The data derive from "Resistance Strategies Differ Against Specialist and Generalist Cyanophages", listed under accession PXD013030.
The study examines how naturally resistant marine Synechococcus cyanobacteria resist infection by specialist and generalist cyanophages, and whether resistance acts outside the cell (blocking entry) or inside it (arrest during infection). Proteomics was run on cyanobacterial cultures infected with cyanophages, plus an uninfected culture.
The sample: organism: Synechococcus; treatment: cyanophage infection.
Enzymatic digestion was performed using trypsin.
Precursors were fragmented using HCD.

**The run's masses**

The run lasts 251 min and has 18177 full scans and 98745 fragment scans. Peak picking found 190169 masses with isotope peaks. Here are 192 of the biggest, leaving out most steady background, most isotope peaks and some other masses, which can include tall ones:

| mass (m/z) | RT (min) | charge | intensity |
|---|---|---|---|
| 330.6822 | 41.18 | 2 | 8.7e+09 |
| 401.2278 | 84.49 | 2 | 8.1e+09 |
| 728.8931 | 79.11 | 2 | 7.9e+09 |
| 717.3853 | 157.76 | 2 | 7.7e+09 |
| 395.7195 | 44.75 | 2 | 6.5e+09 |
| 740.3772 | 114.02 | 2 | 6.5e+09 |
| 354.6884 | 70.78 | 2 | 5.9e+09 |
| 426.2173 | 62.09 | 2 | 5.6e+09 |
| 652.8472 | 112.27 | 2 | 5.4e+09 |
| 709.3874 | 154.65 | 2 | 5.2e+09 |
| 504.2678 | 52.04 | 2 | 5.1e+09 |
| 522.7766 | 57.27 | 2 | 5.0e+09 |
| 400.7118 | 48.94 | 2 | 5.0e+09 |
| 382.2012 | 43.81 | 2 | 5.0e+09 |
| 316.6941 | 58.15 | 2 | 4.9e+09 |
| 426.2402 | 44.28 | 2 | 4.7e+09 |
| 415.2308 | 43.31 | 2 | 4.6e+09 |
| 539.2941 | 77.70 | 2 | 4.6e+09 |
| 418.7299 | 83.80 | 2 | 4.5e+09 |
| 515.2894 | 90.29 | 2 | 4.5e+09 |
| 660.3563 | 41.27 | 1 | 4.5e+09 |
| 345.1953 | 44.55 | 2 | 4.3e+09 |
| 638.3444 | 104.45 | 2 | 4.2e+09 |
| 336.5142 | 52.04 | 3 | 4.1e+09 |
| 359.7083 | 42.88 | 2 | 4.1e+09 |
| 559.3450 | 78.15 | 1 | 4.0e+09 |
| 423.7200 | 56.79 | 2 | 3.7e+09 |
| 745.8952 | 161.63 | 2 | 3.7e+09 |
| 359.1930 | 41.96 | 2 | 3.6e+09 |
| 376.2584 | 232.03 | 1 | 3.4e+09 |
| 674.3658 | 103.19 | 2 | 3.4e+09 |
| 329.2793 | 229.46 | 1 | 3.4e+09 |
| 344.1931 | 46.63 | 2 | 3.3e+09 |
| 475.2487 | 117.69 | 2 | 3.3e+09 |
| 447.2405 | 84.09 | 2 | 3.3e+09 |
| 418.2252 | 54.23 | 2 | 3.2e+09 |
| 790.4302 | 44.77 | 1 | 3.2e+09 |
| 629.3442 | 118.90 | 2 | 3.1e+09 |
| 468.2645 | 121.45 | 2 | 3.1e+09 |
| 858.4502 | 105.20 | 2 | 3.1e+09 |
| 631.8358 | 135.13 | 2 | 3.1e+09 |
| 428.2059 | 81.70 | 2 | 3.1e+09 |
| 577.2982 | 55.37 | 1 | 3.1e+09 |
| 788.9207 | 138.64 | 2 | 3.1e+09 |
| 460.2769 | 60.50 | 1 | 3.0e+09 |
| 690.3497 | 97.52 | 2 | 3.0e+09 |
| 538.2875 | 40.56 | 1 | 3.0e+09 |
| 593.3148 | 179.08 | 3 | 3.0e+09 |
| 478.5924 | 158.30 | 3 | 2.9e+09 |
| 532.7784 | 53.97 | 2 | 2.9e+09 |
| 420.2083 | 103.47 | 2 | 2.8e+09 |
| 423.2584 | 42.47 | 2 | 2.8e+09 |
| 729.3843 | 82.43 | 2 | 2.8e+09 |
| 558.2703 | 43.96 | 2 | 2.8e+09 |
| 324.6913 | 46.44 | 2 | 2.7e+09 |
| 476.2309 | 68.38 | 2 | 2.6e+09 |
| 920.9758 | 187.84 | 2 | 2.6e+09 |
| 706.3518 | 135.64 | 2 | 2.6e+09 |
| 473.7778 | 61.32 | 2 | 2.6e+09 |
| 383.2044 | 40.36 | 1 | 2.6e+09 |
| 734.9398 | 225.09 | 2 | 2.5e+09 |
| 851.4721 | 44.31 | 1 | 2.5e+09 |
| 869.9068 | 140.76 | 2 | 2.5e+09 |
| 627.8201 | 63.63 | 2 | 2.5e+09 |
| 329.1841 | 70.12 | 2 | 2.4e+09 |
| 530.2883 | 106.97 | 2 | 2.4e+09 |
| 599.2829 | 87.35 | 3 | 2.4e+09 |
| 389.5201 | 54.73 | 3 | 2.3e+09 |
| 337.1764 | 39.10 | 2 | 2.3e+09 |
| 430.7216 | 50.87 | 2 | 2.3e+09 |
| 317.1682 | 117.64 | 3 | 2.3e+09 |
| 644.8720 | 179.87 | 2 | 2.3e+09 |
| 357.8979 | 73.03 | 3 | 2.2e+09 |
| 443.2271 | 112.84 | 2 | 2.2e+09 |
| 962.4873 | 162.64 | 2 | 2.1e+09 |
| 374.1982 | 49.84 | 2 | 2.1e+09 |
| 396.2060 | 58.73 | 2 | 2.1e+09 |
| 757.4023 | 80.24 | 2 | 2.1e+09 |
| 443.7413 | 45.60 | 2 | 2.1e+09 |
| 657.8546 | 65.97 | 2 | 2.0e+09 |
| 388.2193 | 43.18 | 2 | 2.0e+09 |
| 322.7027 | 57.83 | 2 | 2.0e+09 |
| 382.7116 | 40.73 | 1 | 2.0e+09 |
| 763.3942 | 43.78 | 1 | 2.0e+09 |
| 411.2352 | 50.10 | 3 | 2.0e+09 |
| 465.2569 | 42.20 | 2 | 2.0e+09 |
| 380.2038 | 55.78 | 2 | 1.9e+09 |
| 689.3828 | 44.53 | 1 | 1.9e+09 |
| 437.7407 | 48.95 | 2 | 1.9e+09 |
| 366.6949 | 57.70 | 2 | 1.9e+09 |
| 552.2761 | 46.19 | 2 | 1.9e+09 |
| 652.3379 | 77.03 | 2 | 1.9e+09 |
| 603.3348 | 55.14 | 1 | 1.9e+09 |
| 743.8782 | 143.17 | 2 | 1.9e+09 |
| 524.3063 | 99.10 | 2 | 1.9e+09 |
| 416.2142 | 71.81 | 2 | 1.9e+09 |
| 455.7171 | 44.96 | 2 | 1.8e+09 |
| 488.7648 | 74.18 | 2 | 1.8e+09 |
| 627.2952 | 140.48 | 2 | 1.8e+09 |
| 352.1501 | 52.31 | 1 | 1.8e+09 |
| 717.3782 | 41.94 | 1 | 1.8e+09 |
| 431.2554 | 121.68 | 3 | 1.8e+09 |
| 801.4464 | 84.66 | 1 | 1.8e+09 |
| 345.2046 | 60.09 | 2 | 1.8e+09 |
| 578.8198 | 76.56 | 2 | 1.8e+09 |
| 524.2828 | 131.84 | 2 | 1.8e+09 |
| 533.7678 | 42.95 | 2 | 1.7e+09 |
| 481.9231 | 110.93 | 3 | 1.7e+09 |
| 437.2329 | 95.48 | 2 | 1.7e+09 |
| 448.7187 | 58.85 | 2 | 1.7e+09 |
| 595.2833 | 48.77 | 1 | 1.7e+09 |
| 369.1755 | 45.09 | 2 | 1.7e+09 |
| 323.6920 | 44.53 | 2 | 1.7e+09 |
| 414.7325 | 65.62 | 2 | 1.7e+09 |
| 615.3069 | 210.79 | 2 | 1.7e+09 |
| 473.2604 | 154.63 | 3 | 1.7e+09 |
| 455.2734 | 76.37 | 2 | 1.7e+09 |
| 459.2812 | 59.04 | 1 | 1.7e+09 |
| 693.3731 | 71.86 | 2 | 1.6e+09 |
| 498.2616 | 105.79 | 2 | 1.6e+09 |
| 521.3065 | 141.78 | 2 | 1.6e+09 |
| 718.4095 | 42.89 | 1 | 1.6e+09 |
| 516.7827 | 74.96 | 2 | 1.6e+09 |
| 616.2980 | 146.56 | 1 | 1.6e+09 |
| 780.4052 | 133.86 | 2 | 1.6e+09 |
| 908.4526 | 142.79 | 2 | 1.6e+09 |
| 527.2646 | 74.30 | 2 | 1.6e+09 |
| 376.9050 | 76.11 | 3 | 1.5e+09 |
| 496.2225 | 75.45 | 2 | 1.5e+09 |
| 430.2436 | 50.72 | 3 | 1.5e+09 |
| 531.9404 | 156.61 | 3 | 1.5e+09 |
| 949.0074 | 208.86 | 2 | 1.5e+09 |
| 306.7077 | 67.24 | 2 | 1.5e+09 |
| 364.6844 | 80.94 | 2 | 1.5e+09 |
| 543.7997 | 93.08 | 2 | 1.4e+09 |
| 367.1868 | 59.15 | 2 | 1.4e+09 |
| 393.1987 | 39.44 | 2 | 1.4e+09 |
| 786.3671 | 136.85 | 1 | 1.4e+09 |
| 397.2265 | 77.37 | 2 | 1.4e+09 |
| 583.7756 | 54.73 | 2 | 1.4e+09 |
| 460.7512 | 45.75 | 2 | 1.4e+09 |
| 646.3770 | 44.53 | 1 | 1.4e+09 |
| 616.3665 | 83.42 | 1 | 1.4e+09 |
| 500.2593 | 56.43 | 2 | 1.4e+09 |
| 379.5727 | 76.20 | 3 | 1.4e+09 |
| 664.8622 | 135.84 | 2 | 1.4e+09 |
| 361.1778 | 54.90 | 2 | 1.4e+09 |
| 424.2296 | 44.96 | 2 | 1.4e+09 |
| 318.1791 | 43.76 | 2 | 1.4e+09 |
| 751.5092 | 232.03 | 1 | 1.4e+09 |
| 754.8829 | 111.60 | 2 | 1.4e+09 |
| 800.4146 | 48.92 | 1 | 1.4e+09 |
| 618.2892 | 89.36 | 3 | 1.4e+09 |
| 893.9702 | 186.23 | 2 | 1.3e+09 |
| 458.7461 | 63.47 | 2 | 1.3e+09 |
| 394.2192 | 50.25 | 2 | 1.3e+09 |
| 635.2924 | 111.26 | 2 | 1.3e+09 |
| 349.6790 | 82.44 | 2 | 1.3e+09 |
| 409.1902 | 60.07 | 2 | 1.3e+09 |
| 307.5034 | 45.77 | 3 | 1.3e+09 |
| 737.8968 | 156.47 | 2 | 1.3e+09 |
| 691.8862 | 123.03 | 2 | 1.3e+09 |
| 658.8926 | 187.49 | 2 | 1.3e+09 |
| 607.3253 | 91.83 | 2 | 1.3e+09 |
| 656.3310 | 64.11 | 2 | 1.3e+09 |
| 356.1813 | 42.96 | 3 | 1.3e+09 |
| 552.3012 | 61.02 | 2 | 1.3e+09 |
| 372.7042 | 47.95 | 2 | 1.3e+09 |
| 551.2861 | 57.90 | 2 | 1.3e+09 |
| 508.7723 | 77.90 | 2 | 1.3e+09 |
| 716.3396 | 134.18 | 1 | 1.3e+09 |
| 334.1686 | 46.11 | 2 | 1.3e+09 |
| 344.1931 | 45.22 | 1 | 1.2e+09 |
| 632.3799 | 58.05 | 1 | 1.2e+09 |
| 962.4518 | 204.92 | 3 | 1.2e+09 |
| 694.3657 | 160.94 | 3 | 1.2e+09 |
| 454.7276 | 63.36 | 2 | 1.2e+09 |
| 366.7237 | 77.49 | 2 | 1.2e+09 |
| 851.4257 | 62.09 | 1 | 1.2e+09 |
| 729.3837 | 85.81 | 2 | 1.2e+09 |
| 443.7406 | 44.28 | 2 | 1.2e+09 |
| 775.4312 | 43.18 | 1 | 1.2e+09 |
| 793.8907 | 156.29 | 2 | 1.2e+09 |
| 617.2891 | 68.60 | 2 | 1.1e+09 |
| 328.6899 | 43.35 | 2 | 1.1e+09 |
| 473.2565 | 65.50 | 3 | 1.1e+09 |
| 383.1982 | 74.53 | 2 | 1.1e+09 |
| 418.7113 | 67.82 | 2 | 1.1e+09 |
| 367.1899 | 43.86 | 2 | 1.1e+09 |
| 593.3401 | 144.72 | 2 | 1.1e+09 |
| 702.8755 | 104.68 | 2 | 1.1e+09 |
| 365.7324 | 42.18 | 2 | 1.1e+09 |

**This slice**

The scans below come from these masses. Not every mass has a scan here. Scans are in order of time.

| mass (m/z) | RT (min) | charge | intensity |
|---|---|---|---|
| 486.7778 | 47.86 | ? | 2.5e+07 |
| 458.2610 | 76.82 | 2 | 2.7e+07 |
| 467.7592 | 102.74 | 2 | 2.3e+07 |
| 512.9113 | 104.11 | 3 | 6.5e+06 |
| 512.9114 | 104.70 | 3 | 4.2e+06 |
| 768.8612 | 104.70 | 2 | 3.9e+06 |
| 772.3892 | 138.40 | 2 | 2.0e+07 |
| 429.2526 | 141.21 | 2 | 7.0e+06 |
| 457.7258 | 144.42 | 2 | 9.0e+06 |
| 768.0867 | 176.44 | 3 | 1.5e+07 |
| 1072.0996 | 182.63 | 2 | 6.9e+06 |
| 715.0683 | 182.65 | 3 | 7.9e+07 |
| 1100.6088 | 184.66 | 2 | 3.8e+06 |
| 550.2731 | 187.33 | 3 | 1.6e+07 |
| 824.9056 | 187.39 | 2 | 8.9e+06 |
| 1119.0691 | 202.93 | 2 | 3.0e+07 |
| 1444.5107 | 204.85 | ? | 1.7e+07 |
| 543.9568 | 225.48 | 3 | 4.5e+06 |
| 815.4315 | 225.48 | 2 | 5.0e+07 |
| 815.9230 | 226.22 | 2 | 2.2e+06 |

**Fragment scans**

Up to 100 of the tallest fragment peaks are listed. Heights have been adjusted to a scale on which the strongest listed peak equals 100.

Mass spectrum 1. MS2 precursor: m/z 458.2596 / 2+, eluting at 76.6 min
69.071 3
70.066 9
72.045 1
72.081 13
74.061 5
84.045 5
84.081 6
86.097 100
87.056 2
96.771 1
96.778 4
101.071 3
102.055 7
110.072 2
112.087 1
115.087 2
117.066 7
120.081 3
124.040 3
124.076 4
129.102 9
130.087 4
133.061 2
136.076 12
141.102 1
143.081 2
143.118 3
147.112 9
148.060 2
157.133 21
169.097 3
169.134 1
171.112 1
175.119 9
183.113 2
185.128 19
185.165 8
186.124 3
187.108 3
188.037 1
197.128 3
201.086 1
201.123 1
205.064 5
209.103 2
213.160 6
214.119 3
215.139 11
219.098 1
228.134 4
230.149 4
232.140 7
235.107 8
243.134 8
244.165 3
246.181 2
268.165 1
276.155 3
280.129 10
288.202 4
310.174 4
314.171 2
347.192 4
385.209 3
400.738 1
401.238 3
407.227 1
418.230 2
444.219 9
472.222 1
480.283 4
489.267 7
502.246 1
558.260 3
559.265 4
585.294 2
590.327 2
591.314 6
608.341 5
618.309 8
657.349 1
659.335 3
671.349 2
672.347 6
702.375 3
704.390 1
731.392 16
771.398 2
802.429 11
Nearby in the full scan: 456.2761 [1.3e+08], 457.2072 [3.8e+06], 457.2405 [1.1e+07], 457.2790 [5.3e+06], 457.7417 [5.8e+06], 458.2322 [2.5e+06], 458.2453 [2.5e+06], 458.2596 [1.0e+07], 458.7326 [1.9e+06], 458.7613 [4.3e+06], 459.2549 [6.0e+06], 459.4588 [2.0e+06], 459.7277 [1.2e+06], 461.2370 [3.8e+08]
Ranked matches:
1. IALEAAAEK (secure)
Peak assignments:
E-H2O immonium: 84.045
K-NH3 immonium: 84.081
L/I immonium: 86.097
E immonium: 102.055
int(AA-CO): 115.087
y1-H2O: 129.102
y1-NH3: 130.087
int(AA): 143.081
y1: 147.112
a2: 157.133
b2: 185.128
int(EA): 201.086
int(AAA): 214.119
int(LE-CO): 215.139
int(LE): 243.134
y2: 276.155
int(ALE): 314.171
y3: 347.192
int(ALEA): 385.209
y4: 418.230
b5-H2O: 480.283
y5: 489.267
y6: 618.309
y7: 731.392
y8: 802.429

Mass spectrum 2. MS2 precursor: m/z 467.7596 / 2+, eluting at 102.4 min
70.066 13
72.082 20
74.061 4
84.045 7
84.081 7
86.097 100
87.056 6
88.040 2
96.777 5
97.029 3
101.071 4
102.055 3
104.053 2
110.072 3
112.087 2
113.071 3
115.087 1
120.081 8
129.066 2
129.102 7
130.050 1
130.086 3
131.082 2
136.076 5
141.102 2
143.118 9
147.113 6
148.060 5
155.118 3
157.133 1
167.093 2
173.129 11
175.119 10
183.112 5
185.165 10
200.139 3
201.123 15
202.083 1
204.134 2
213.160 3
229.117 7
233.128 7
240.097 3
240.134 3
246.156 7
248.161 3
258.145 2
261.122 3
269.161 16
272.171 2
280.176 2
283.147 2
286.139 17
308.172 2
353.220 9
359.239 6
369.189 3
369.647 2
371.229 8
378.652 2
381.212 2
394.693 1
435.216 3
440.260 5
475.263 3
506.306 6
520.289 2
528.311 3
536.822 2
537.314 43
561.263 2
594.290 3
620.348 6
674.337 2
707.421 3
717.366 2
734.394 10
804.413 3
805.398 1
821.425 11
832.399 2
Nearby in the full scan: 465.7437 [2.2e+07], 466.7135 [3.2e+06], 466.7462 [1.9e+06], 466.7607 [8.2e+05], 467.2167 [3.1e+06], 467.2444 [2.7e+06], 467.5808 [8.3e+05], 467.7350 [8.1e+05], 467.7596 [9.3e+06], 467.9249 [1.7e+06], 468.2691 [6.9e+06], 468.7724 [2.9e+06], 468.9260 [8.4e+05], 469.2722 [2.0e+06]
Ranked matches:
1. LSNNFLAR (secure)
Peak assignments:
L/I immonium: 86.097
N immonium: 87.056
R-NH3 immonium: 112.087
F immonium: 120.081
a2: 173.129
y1: 175.119
b2-H2O: 183.112
b2: 201.123
y2: 246.156
y3: 359.239
y4: 506.306
y5: 620.348
y6-NH3: 717.366
y6: 734.394
y7: 821.425
Probable second peptide in the scan: LDGIPPAPR (2+, m/z 468.27): b2 229.117, y2 272.171, b3 286.139, y4 440.260, y5 537.314, y7 707.421

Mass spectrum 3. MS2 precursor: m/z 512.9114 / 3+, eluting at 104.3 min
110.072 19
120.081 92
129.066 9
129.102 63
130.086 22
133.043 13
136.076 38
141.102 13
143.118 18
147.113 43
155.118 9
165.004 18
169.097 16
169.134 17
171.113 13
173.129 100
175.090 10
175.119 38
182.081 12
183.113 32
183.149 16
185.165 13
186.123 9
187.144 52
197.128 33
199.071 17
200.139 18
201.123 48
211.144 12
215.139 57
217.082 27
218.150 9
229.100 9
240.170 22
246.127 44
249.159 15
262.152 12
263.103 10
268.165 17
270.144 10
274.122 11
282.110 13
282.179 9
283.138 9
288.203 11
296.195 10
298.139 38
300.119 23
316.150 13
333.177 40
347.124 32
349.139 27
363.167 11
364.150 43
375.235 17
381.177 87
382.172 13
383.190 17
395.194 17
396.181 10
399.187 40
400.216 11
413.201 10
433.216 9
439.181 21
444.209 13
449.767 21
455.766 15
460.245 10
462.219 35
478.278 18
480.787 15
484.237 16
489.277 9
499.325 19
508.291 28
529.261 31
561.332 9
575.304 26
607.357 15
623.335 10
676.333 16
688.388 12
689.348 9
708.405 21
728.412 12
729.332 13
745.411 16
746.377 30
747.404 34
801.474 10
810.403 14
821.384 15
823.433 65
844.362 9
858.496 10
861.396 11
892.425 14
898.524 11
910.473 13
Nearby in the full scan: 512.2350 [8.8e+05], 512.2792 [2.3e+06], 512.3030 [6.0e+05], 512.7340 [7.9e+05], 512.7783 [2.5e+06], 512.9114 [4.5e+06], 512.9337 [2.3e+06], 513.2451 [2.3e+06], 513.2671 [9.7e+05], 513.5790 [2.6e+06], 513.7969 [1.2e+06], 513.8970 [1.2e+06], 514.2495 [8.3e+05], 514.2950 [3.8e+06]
Ranked matches:
1. N(deam)GKVEFDGNLEGEK (probable)
Peak assignments:
F immonium: 120.081
y1-H2O: 129.102
y1-NH3: 130.086
y1: 147.113
b3-H2O: 283.138
y3-NH3: 316.150
y3: 333.177
b4-NH3: 383.190
b7^2: 396.181
b4: 400.216
y4-H2O: 444.209
y4: 462.219
b5: 529.261
y5: 575.304
b6: 676.333
y6: 689.348
y7-NH3: 729.332
y7: 746.377
y8-NH3: 844.362
y8: 861.396

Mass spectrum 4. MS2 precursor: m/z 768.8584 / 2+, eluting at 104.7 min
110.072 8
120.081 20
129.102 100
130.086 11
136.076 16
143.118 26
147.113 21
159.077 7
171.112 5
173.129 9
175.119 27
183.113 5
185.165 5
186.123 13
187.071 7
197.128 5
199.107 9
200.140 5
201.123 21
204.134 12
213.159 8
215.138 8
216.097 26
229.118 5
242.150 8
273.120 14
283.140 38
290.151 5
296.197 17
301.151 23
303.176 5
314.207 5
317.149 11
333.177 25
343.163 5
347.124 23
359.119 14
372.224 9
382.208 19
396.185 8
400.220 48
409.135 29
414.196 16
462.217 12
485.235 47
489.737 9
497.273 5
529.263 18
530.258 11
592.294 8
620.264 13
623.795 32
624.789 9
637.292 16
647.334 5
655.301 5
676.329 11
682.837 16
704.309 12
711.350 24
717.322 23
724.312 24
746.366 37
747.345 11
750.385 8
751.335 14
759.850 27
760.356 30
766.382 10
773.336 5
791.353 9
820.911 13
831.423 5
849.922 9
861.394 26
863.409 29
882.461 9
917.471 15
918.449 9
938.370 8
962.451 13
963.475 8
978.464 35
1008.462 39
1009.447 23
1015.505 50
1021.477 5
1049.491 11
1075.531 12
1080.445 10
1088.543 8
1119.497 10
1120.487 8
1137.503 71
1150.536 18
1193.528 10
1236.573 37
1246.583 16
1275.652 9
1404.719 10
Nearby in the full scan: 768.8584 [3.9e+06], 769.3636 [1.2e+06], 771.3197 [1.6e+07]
Same neutral mass as scan 3, at another charge and at about the same time. The peaks in common include scan 3's b5, b6, b7^2, y1, y3, y4, y7 and y8.
Ranked matches:
1. N(deam)GKVEFDGNLEGEK (probable)
Peak assignments:
F immonium: 120.081
y1-H2O: 129.102
y1-NH3: 130.086
y1: 147.113
b3-H2O: 283.140
b3: 301.151
y3: 333.177
a4: 372.224
b4-H2O: 382.208
b7^2: 396.185
b4: 400.220
int(GNLE): 414.196
y4: 462.217
b5: 529.263
b6: 676.329
y12^2: 682.837
y13^2: 711.350
y7: 746.366
p-H2O^2: 759.850
p-NH3^2: 760.356
b7: 791.353
y8: 861.394
y9: 1008.462
y10-H2O: 1119.497
y10-NH3: 1120.487
y10: 1137.503
y11: 1236.573

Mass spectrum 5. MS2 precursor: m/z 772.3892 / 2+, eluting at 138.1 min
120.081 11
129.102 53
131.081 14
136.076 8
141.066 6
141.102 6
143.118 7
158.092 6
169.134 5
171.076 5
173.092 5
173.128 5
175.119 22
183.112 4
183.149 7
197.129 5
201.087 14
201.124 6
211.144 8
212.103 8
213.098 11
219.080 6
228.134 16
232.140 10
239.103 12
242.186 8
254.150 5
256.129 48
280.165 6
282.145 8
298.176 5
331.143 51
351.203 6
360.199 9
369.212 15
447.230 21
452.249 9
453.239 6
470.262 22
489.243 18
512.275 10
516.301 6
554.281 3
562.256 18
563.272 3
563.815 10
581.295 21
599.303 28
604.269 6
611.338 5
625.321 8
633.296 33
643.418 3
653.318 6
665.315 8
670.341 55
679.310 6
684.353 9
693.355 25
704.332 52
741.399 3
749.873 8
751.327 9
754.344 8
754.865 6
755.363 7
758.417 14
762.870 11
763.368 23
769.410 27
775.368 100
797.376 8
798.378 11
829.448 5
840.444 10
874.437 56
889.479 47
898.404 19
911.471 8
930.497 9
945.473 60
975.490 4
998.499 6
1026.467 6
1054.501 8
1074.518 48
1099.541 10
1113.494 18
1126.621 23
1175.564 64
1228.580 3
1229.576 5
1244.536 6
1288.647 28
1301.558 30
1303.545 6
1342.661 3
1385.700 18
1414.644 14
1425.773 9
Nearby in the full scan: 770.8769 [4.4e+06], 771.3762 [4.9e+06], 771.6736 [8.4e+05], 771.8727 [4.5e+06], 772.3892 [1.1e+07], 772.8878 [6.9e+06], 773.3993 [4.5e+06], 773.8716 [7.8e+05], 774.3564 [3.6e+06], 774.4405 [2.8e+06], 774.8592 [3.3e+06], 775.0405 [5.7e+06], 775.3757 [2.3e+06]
Ranked matches:
1. (cam)-TPLTEAVAAADSQGR (favoured)
Peak assignments:
a1: 131.081
y1-NH3: 158.092
int(EA-CO): 173.092
y1: 175.119
int(PL-CO): 183.149
int(EA): 201.087
int(PL): 211.144
a2: 228.134
y2: 232.140
b2: 256.129
b3-H2O: 351.203
y3: 360.199
b3: 369.212
y4: 447.230
b4-H2O: 452.249
b4: 470.262
y5: 562.256
b5-H2O: 581.295
b5: 599.303
int(PLTEAV): 611.338
y6: 633.296
b6: 670.341
y14-H2O^2: 684.353
y14^2: 693.355
y7: 704.332
b7: 769.410
y8: 775.368
b8: 840.444
y9: 874.437
y10: 945.473
y11: 1074.518
y12: 1175.564
y13: 1288.647
y14: 1385.700

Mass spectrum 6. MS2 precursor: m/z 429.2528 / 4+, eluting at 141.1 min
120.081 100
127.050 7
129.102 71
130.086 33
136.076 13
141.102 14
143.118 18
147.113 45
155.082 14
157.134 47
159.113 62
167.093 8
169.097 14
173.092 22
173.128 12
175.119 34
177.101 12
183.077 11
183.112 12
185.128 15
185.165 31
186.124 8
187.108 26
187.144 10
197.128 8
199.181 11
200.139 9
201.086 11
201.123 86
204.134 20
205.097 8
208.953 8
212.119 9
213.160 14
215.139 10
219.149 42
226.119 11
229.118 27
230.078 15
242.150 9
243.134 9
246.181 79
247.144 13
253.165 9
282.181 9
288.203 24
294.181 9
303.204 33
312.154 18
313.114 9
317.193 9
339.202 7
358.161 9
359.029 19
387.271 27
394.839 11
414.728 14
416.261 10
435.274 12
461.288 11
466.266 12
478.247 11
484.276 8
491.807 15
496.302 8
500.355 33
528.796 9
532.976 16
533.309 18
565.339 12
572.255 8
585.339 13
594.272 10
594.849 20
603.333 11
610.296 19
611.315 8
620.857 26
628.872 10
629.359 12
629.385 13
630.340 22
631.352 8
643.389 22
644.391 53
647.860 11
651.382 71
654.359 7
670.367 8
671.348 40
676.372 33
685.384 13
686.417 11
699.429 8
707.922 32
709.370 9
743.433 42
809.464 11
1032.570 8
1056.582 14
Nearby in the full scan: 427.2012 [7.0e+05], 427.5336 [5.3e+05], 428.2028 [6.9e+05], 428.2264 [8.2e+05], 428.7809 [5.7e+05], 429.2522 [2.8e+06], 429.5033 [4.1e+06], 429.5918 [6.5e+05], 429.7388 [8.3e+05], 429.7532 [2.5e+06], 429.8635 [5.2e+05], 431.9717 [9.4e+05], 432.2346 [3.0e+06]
Ranked matches:
1. VEAIIRPFK(cam)LEDVK (favoured)
Peak assignments:
F immonium: 120.081
y1-H2O: 129.102
y1-NH3: 130.086
y1: 147.113
a2: 201.123
b2: 229.118
y2: 246.181
int(LED): 358.161
y5: 603.333
y10^2: 651.382
y11^2: 707.922
y8: 1032.570

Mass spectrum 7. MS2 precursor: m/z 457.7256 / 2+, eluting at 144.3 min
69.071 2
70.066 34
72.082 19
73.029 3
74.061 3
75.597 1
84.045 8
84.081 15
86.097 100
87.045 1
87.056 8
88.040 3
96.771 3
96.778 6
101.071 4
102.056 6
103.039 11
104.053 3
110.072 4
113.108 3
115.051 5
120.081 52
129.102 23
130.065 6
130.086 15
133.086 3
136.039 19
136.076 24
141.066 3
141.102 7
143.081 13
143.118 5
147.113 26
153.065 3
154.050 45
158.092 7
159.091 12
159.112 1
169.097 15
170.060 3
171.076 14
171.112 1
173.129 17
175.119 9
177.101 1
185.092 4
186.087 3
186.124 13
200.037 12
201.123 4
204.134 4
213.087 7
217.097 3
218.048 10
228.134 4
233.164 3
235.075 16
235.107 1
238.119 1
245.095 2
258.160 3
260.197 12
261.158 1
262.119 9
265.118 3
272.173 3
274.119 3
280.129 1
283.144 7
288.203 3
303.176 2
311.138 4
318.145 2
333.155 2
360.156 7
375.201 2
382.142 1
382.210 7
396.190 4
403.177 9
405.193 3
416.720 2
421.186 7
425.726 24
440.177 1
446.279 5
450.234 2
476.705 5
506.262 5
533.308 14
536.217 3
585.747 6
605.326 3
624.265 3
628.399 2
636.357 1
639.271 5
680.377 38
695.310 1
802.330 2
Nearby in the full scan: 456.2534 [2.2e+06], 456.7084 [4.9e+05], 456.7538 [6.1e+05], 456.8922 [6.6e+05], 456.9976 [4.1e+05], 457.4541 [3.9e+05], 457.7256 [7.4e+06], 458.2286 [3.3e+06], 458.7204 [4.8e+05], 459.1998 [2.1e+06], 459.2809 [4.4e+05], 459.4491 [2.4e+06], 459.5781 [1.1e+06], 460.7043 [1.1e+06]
Ranked matches:
1. SM(ox)FSWLK (secure)
Peak assignments:
K-NH3 immonium: 84.081
L/I immonium: 86.097
M immonium: 104.053
F immonium: 120.081
y1-H2O: 129.102
y1-NH3: 130.086
y1: 147.113
W immonium: 159.091
b2-CH4SO: 171.076
b2: 235.075
y2: 260.197
b3-CH4SO: 318.145
b3: 382.142
int(FSW-H2O): 403.177
int(FSW): 421.186
p-CH4SO^2: 425.726
y3: 446.279
y4: 533.308
y5: 680.377

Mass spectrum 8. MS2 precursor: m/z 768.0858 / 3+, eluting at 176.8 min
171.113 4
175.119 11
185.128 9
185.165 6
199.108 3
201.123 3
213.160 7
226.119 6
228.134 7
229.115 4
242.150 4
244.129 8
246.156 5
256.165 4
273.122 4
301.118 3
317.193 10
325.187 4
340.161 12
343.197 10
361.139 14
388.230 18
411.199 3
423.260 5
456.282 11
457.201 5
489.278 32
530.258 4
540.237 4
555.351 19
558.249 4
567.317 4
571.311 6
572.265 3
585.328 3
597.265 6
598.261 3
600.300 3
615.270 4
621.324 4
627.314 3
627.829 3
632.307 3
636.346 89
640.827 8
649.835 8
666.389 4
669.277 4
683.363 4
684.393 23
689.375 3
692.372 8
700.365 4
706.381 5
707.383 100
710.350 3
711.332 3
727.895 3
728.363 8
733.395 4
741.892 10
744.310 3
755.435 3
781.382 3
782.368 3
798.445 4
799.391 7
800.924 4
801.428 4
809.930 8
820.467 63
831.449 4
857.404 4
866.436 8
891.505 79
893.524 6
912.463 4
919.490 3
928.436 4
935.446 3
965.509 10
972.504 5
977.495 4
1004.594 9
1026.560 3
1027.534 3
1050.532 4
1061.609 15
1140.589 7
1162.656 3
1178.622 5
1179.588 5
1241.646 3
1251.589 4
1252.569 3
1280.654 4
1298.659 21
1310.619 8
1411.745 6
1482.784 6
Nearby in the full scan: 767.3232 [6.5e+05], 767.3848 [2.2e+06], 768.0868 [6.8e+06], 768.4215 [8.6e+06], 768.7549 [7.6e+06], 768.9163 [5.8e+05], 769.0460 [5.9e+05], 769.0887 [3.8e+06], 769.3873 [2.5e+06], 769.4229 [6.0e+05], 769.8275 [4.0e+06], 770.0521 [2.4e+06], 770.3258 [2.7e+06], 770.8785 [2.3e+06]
Ranked matches:
1. DKVIVEPTSGNTGIALAFTAAAR (secure)
Peak assignments:
int(GI): 171.113
y1: 175.119
int(IA): 185.128
int(VI-CO): 185.165
int(PT): 199.108
int(VI): 213.160
b2-H2O: 226.119
int(GIA): 242.150
b2: 244.129
y2: 246.156
int(ALA): 256.165
int(GNT): 273.122
y3: 317.193
b3-H2O: 325.187
b3: 343.197
y4: 388.230
b4: 456.282
int(PTSGN): 457.201
y5: 489.278
b5: 555.351
int(PTSGNT): 558.249
b12^2: 621.324
y6: 636.346
b13-H2O^2: 640.827
b13^2: 649.835
b6: 684.393
y7-H2O: 689.375
b14^2: 706.381
y7: 707.383
b15^2: 741.892
y17-H2O^2: 800.924
y17-H2O^2+i: 801.428
y17^2: 809.930
y8: 820.467
y9: 891.505
y10: 1004.594
y11: 1061.609
b11: 1140.589
y12: 1162.656
b12: 1241.646
b13-H2O: 1280.654
b13: 1298.659
b14: 1411.745
b15: 1482.784

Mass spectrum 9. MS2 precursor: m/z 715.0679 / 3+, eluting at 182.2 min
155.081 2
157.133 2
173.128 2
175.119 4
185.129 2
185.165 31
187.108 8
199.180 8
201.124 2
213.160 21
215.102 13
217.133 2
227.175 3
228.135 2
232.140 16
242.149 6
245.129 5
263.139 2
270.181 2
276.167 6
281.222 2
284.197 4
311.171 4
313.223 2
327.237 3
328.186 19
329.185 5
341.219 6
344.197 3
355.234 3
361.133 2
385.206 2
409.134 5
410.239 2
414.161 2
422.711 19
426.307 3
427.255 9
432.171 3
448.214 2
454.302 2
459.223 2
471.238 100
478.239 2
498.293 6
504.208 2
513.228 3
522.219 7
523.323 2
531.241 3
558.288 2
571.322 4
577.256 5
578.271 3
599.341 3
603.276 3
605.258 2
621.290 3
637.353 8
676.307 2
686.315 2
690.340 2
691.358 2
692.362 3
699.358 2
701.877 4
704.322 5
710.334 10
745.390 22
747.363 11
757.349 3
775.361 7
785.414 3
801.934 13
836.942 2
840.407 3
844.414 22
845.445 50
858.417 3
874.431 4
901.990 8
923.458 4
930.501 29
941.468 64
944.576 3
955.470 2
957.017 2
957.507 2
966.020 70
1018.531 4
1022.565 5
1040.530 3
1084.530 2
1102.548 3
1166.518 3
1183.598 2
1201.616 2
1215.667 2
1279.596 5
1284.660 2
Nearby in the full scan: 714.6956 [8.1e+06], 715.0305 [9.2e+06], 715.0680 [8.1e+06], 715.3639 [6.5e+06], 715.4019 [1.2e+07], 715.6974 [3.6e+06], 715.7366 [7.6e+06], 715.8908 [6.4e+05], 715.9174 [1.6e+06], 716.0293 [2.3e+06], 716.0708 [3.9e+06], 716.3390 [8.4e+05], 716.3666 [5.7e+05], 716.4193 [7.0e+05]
Ranked matches:
1. VLAGLSISEVRPINFAAETR (secure)
Peak assignments:
y1: 175.119
a2: 185.165
b2: 213.160
int(LAG): 242.149
y2: 276.167
b3: 284.197
a4: 313.223
b4: 341.219
int(LAGL): 355.234
a5: 426.307
b5: 454.302
y4-NH3: 459.223
b6-H2O: 523.323
y11^2: 637.353
y12^2: 701.877
y13^2: 745.390
y14^2: 801.934
y15-NH3^2: 836.942
y15^2: 845.445
y16^2: 901.990
y17^2: 930.501
y18-H2O^2: 957.017
y18-NH3^2: 957.507
y18^2: 966.020
y9: 1018.531
y19^2: 1022.565
Probable second peptide in the scan: DVIVATGSDPFVPPGIETDGR (3+, m/z 714.70): b2 215.102, y2 232.140, b3 328.186, b4 427.255, y4 448.214, b5 498.293, y5 577.256, b6 599.341, y6 690.340, y7 747.363, y8 844.414, b9 858.417, y9 941.468, b10 955.470, y10 1040.530, b11 1102.548, b12 1201.616, y12 1284.660

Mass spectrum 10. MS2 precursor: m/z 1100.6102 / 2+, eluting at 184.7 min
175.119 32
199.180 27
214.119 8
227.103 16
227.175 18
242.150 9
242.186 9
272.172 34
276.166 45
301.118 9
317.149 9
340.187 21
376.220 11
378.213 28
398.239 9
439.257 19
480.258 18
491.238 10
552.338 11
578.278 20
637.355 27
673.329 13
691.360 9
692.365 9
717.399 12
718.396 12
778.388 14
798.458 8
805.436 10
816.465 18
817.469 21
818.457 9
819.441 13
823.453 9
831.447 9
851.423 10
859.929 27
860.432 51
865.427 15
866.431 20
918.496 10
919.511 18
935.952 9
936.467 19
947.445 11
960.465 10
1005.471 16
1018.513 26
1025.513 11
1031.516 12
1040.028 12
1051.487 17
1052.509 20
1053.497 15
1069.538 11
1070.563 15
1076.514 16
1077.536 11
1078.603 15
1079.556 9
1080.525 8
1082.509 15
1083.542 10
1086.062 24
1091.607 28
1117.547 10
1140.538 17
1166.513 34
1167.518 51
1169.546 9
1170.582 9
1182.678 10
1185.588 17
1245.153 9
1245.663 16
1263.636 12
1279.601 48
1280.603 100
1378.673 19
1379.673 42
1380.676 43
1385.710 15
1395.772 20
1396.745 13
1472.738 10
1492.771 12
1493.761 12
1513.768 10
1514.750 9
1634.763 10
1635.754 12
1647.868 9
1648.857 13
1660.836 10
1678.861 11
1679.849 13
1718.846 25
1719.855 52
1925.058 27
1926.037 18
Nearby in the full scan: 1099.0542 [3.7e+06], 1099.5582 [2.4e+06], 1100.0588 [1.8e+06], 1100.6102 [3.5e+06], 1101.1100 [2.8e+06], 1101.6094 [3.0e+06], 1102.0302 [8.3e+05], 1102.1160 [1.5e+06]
Ranked matches: unassigned

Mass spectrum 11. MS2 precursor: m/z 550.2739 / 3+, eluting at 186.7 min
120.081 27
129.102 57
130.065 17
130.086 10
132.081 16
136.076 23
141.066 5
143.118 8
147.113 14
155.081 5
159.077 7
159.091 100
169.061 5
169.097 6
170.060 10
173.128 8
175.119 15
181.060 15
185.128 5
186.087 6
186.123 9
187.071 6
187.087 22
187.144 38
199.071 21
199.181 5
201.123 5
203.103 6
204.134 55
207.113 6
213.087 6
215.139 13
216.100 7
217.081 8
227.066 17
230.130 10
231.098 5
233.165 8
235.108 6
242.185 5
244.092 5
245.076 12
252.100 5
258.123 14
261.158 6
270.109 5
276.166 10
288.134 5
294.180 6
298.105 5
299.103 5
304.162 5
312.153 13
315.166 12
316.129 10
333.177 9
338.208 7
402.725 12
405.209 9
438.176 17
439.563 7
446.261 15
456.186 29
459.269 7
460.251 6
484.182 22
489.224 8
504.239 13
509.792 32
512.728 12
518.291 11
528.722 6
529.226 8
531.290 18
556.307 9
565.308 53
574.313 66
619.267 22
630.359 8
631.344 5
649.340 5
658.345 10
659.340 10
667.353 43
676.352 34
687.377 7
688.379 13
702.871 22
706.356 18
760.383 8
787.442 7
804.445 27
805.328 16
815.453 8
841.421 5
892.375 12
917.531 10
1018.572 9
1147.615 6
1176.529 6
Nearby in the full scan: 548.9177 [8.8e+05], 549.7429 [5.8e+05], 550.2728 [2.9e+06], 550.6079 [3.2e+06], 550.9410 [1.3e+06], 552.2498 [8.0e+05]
Ranked matches:
1. EDAWETLKTELEGK (secure)
Peak assignments:
y1-H2O: 129.102
y1-NH3: 130.086
y1: 147.113
int(DA-CO): 159.077
W immonium: 159.091
y2-H2O: 186.123
int(DA): 187.071
int(TL-CO): 187.144
int(ET-CO): 203.103
y2: 204.134
int(ET-H2O): 213.087
int(TL): 215.139
a2: 217.081
b2-H2O: 227.066
int(AW-CO): 230.130
int(ET): 231.098
int(LK): 242.185
b2: 245.076
int(AW): 258.123
int(WE-CO): 288.134
b3-H2O: 298.105
y3-H2O: 315.166
int(WE): 316.129
y3: 333.177
y7^2: 402.725
y4: 446.261
y8^2: 459.269
b4-H2O: 484.182
y9^2: 509.792
y10-H2O^2: 565.308
y10^2: 574.313
y6-H2O: 658.345
y11^2: 667.353
y6: 676.352
y12^2: 702.871
y13^2: 760.383
y7: 804.445
y8: 917.531
y9: 1018.572
y10: 1147.615

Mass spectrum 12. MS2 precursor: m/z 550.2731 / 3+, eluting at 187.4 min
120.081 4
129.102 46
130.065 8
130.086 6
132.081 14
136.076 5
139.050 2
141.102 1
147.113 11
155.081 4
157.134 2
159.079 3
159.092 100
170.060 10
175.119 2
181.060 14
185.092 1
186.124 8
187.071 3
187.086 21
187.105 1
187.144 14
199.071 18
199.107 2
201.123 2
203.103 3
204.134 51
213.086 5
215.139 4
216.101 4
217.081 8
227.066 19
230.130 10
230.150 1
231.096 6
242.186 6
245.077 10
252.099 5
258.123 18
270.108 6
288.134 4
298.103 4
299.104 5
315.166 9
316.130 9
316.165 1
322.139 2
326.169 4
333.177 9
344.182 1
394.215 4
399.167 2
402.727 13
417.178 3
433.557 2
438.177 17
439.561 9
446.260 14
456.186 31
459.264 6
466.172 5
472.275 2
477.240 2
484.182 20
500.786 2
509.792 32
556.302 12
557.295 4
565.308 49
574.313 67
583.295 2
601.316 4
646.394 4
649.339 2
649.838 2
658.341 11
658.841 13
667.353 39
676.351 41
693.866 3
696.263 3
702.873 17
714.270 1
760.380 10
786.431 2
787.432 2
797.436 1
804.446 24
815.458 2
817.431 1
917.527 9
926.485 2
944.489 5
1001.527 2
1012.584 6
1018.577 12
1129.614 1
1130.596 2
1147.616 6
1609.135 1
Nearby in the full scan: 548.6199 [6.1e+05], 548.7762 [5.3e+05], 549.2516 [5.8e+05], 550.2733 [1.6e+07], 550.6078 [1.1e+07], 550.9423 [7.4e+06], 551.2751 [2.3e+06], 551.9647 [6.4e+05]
Same precursor as scan 11. Shared peaks include that scan's y8^2, y9, y9^2, y10, y10^2, y11^2, y12^2 and y13^2.
Ranked matches:
1. EDAWETLKTELEGK (secure)
Peak assignments:
y1-H2O: 129.102
y1-NH3: 130.086
y1: 147.113
W immonium: 159.092
y2-H2O: 186.124
int(DA): 187.071
y2-NH3: 187.105
int(TL-CO): 187.144
int(ET-CO): 203.103
y2: 204.134
int(ET-H2O): 213.086
int(TL): 215.139
a2: 217.081
b2-H2O: 227.066
int(AW-CO): 230.130
int(KT): 230.150
int(ET): 231.096
int(LK): 242.186
b2: 245.077
int(AW): 258.123
int(WE-CO): 288.134
b3-H2O: 298.103
y3-H2O: 315.166
int(WE): 316.130
int(ETL-H2O): 326.169
y3: 333.177
int(ETL): 344.182
y7-NH3^2: 394.215
int(WET-H2O): 399.167
y7^2: 402.727
int(WET): 417.178
y4: 446.260
y8^2: 459.264
int(ETLK): 472.275
b4-H2O: 484.182
y9-H2O^2: 500.786
y9^2: 509.792
y5-H2O: 557.295
y10-H2O^2: 565.308
y10^2: 574.313
y6-H2O: 658.341
y11-NH3^2: 658.841
y11^2: 667.353
y6: 676.351
y12-H2O^2: 693.866
y12^2: 702.873
b6-H2O: 714.270
y13^2: 760.380
y7-H2O: 786.431
y7: 804.446
y8: 917.527
y9: 1018.577
y10-H2O: 1129.614
y10-NH3: 1130.596
y10: 1147.616

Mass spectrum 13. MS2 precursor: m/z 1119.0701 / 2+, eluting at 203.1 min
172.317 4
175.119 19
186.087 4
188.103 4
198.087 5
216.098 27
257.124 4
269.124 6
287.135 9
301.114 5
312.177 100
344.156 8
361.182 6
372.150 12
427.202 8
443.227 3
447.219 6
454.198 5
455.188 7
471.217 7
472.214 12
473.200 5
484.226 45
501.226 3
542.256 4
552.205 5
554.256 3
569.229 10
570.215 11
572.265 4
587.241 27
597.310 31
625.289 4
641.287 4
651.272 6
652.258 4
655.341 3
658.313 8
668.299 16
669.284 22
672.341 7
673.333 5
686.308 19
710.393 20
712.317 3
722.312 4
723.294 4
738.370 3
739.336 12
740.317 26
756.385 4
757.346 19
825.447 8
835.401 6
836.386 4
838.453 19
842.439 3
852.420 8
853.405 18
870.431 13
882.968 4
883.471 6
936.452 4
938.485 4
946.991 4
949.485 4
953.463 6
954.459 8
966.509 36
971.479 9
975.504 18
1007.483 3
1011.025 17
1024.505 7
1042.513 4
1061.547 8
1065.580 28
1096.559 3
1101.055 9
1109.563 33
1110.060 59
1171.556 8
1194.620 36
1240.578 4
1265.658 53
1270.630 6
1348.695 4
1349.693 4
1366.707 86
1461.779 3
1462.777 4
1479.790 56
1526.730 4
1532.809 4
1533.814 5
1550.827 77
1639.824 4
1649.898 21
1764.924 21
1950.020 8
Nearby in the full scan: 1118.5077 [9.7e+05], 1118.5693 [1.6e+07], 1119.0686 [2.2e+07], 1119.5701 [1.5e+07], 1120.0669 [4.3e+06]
Ranked matches: unknown

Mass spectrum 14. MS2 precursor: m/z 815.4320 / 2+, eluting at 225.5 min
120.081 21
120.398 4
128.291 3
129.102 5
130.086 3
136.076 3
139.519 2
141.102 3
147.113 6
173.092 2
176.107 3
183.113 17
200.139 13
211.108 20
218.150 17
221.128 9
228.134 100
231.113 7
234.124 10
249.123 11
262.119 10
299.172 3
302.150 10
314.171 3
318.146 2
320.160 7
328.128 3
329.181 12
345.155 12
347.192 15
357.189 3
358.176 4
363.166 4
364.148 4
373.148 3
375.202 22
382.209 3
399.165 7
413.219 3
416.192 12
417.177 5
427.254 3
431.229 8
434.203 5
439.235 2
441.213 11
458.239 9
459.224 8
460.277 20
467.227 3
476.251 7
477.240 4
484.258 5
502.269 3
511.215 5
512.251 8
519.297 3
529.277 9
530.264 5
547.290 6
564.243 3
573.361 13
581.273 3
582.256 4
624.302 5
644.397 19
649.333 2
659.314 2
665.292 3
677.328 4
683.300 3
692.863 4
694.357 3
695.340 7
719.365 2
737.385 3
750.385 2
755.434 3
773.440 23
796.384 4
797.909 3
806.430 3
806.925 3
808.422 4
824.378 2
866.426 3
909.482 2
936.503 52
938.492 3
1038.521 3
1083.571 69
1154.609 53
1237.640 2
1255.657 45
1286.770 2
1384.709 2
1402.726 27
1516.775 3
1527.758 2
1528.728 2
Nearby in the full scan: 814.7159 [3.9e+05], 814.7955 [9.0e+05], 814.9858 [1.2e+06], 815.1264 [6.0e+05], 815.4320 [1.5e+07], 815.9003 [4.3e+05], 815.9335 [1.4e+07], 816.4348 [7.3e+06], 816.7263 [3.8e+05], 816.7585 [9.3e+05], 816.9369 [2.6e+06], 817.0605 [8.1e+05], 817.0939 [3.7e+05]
Ranked matches:
1. LNFTAFYEALLEAK (secure)
Peak assignments:
F immonium: 120.081
y1-H2O: 129.102
y1-NH3: 130.086
Y immonium: 136.076
y1: 147.113
int(TA): 173.092
a2: 200.139
b2-NH3: 211.108
y2: 218.150
int(FT-CO): 221.128
b2: 228.134
int(FT-H2O): 231.113
int(NF-CO): 234.124
int(FT): 249.123
int(NF): 262.119
int(FTA-H2O): 302.150
int(EAL): 314.171
int(FTA): 320.160
y3-H2O: 329.181
int(NFT-H2O): 345.155
y3: 347.192
b3-H2O: 357.189
b3-NH3: 358.176
int(NFT): 363.166
int(YEA): 364.148
b3: 375.202
int(EALL): 427.254
int(NFTA): 434.203
b4-H2O: 458.239
b4-NH3: 459.224
y4: 460.277
int(FTAF): 467.227
b4: 476.251
int(AFYE): 511.215
b5-H2O: 529.277
b5-NH3: 530.264
b5: 547.290
y5: 573.361
y6: 644.397
b6-NH3: 677.328
y12-H2O^2: 692.863
b6: 694.357
y7-H2O: 755.434
y7: 773.440
p-H2O^2: 806.430
p-H2O^2+i: 806.925
y8: 936.503
y9: 1083.571
y10: 1154.609
y11-H2O: 1237.640
y11: 1255.657
y12-H2O: 1384.709
y12: 1402.726
y13: 1516.775

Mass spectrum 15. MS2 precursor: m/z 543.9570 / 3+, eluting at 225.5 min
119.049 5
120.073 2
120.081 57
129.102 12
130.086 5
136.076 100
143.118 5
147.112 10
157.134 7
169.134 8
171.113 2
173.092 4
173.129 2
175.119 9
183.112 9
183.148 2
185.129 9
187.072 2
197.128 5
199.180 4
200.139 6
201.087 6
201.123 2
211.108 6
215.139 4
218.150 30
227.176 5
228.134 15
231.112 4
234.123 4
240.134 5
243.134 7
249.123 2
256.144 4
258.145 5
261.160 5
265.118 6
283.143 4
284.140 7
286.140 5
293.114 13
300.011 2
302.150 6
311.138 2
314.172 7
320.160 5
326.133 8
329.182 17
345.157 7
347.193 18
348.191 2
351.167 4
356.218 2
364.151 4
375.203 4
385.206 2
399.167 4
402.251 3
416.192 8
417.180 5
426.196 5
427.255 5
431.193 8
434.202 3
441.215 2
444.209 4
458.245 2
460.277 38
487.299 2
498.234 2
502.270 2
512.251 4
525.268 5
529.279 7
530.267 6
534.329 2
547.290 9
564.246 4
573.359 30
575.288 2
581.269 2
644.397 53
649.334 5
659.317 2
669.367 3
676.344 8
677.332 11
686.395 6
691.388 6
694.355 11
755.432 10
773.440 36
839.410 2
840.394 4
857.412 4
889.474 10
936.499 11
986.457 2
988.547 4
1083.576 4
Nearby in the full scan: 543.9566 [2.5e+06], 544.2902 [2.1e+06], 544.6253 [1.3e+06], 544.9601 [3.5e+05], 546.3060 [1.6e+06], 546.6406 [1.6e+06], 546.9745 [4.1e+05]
Same neutral mass as scan 14, at another charge and at about the same time. Recurring here: that scan's y2, y3, y4, y5, y6, y7, y8 and y9.
Ranked matches:
1. LNFTAFYEALLEAK (secure)
Peak assignments:
F immonium: 120.081
y1-H2O: 129.102
y1-NH3: 130.086
Y immonium: 136.076
y1: 147.112
int(AL-CO): 157.134
int(TA): 173.092
int(AL): 185.129
int(LL-CO): 199.180
a2: 200.139
int(EA): 201.087
y2-NH3: 201.123
b2-NH3: 211.108
int(LE-CO): 215.139
y2: 218.150
int(LL): 227.176
b2: 228.134
int(FT-H2O): 231.112
int(LE): 243.134
int(FT): 249.123
int(YE-CO): 265.118
int(FY-CO): 283.143
int(YE): 293.114
int(FTA-H2O): 302.150
int(FY): 311.138
int(EAL): 314.172
int(FTA): 320.160
y3-H2O: 329.182
y3: 347.193
int(LLE): 356.218
int(YEA): 364.151
b3: 375.203
int(EALL): 427.255
int(NFTA): 434.202
y4: 460.277
b5-H2O: 529.279
b5: 547.290
y5: 573.359
y6: 644.397
b6-H2O: 676.344
b6-NH3: 677.332
b6: 694.355
y7-H2O: 755.432
y7: 773.440
b7-H2O: 839.410
b7-NH3: 840.394
b7: 857.412
y8: 936.499
b8: 986.457
y9: 1083.576

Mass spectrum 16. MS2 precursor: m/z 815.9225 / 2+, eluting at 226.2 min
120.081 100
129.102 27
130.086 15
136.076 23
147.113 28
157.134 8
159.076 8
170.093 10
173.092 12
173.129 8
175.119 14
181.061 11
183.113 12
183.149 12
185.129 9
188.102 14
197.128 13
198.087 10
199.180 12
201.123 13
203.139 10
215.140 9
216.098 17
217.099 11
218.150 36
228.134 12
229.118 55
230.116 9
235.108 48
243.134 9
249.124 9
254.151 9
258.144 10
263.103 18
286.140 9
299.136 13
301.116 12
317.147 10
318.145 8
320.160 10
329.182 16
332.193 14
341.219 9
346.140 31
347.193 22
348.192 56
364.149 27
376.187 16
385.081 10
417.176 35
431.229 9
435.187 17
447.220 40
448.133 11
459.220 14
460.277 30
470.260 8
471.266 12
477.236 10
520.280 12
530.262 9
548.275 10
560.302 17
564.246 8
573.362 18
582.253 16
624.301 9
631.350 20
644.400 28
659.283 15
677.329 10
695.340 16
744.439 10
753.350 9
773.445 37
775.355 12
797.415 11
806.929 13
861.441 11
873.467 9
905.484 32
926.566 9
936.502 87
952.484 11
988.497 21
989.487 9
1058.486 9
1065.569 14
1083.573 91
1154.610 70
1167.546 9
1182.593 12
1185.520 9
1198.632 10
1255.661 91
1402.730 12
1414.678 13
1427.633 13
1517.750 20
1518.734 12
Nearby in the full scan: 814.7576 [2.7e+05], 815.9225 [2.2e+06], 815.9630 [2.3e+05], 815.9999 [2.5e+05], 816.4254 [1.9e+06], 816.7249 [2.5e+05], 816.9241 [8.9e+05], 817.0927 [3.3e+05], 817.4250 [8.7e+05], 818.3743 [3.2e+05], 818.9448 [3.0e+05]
Compared with scan 14, this peptide measures about 0.98 Da heavier. The peaks in common include scan 14's y5, y6, y7, y8, y9, y10, y11 and y12. Shifted by that mass: that scan's b2 to 229.118, b3 to 376.187, b4 to 477.236, b5 to 548.275, b6 to 695.340.
Ranked matches:
1. LN(deam)FTAFYEALLEAK (secure)
Peak assignments:
F immonium: 120.081
y1-H2O: 129.102
y1-NH3: 130.086
Y immonium: 136.076
y1: 147.113
int(AL-CO): 157.134
int(TA): 173.092
int(AL): 185.129
a2: 201.123
int(LE-CO): 215.140
y2: 218.150
b2: 229.118
int(N(deam)F-CO): 235.108
int(LE): 243.134
int(FT): 249.124
int(N(deam)F): 263.103
int(FTA): 320.160
y3-H2O: 329.182
int(N(deam)FT-H2O): 346.140
y3: 347.193
a3: 348.192
int(N(deam)FT): 364.149
b3: 376.187
int(N(deam)FTA): 435.187
b4-H2O: 459.220
y4: 460.277
b4: 477.236
a5: 520.280
b5-H2O: 530.262
b5: 548.275
y5: 573.362
y6: 644.400
b6-H2O: 677.329
b6: 695.340
y7: 773.445
y8: 936.502
b9: 1058.486
y9-H2O: 1065.569
y9: 1083.573
y10: 1154.610
y11: 1255.661
y12: 1402.730
y13: 1517.750

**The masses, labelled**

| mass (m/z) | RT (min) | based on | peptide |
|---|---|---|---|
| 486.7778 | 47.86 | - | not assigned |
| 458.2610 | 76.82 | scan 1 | IALEAAAEK |
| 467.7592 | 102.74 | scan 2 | LSNNFLAR |
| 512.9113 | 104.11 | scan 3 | N(deam)GKVEFDGNLEGEK |
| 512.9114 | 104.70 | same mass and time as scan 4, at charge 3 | N(deam)GKVEFDGNLEGEK |
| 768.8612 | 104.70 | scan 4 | N(deam)GKVEFDGNLEGEK |
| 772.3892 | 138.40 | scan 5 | (cam)-TPLTEAVAAADSQGR (uncertain) |
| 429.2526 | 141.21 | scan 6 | VEAIIRPFK(cam)LEDVK (uncertain) |
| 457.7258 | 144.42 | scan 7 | SM(ox)FSWLK |
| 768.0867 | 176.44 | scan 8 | DKVIVEPTSGNTGIALAFTAAAR |
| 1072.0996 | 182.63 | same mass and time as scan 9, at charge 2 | VLAGLSISEVRPINFAAETR |
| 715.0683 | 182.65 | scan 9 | VLAGLSISEVRPINFAAETR |
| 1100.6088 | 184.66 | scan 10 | not assigned |
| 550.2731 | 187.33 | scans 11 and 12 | EDAWETLKTELEGK |
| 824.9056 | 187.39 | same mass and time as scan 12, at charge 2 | EDAWETLKTELEGK |
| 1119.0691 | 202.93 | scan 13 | not assigned |
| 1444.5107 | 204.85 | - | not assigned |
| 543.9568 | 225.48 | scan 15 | LNFTAFYEALLEAK |
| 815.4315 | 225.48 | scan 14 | LNFTAFYEALLEAK |
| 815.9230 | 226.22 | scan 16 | LN(deam)FTAFYEALLEAK |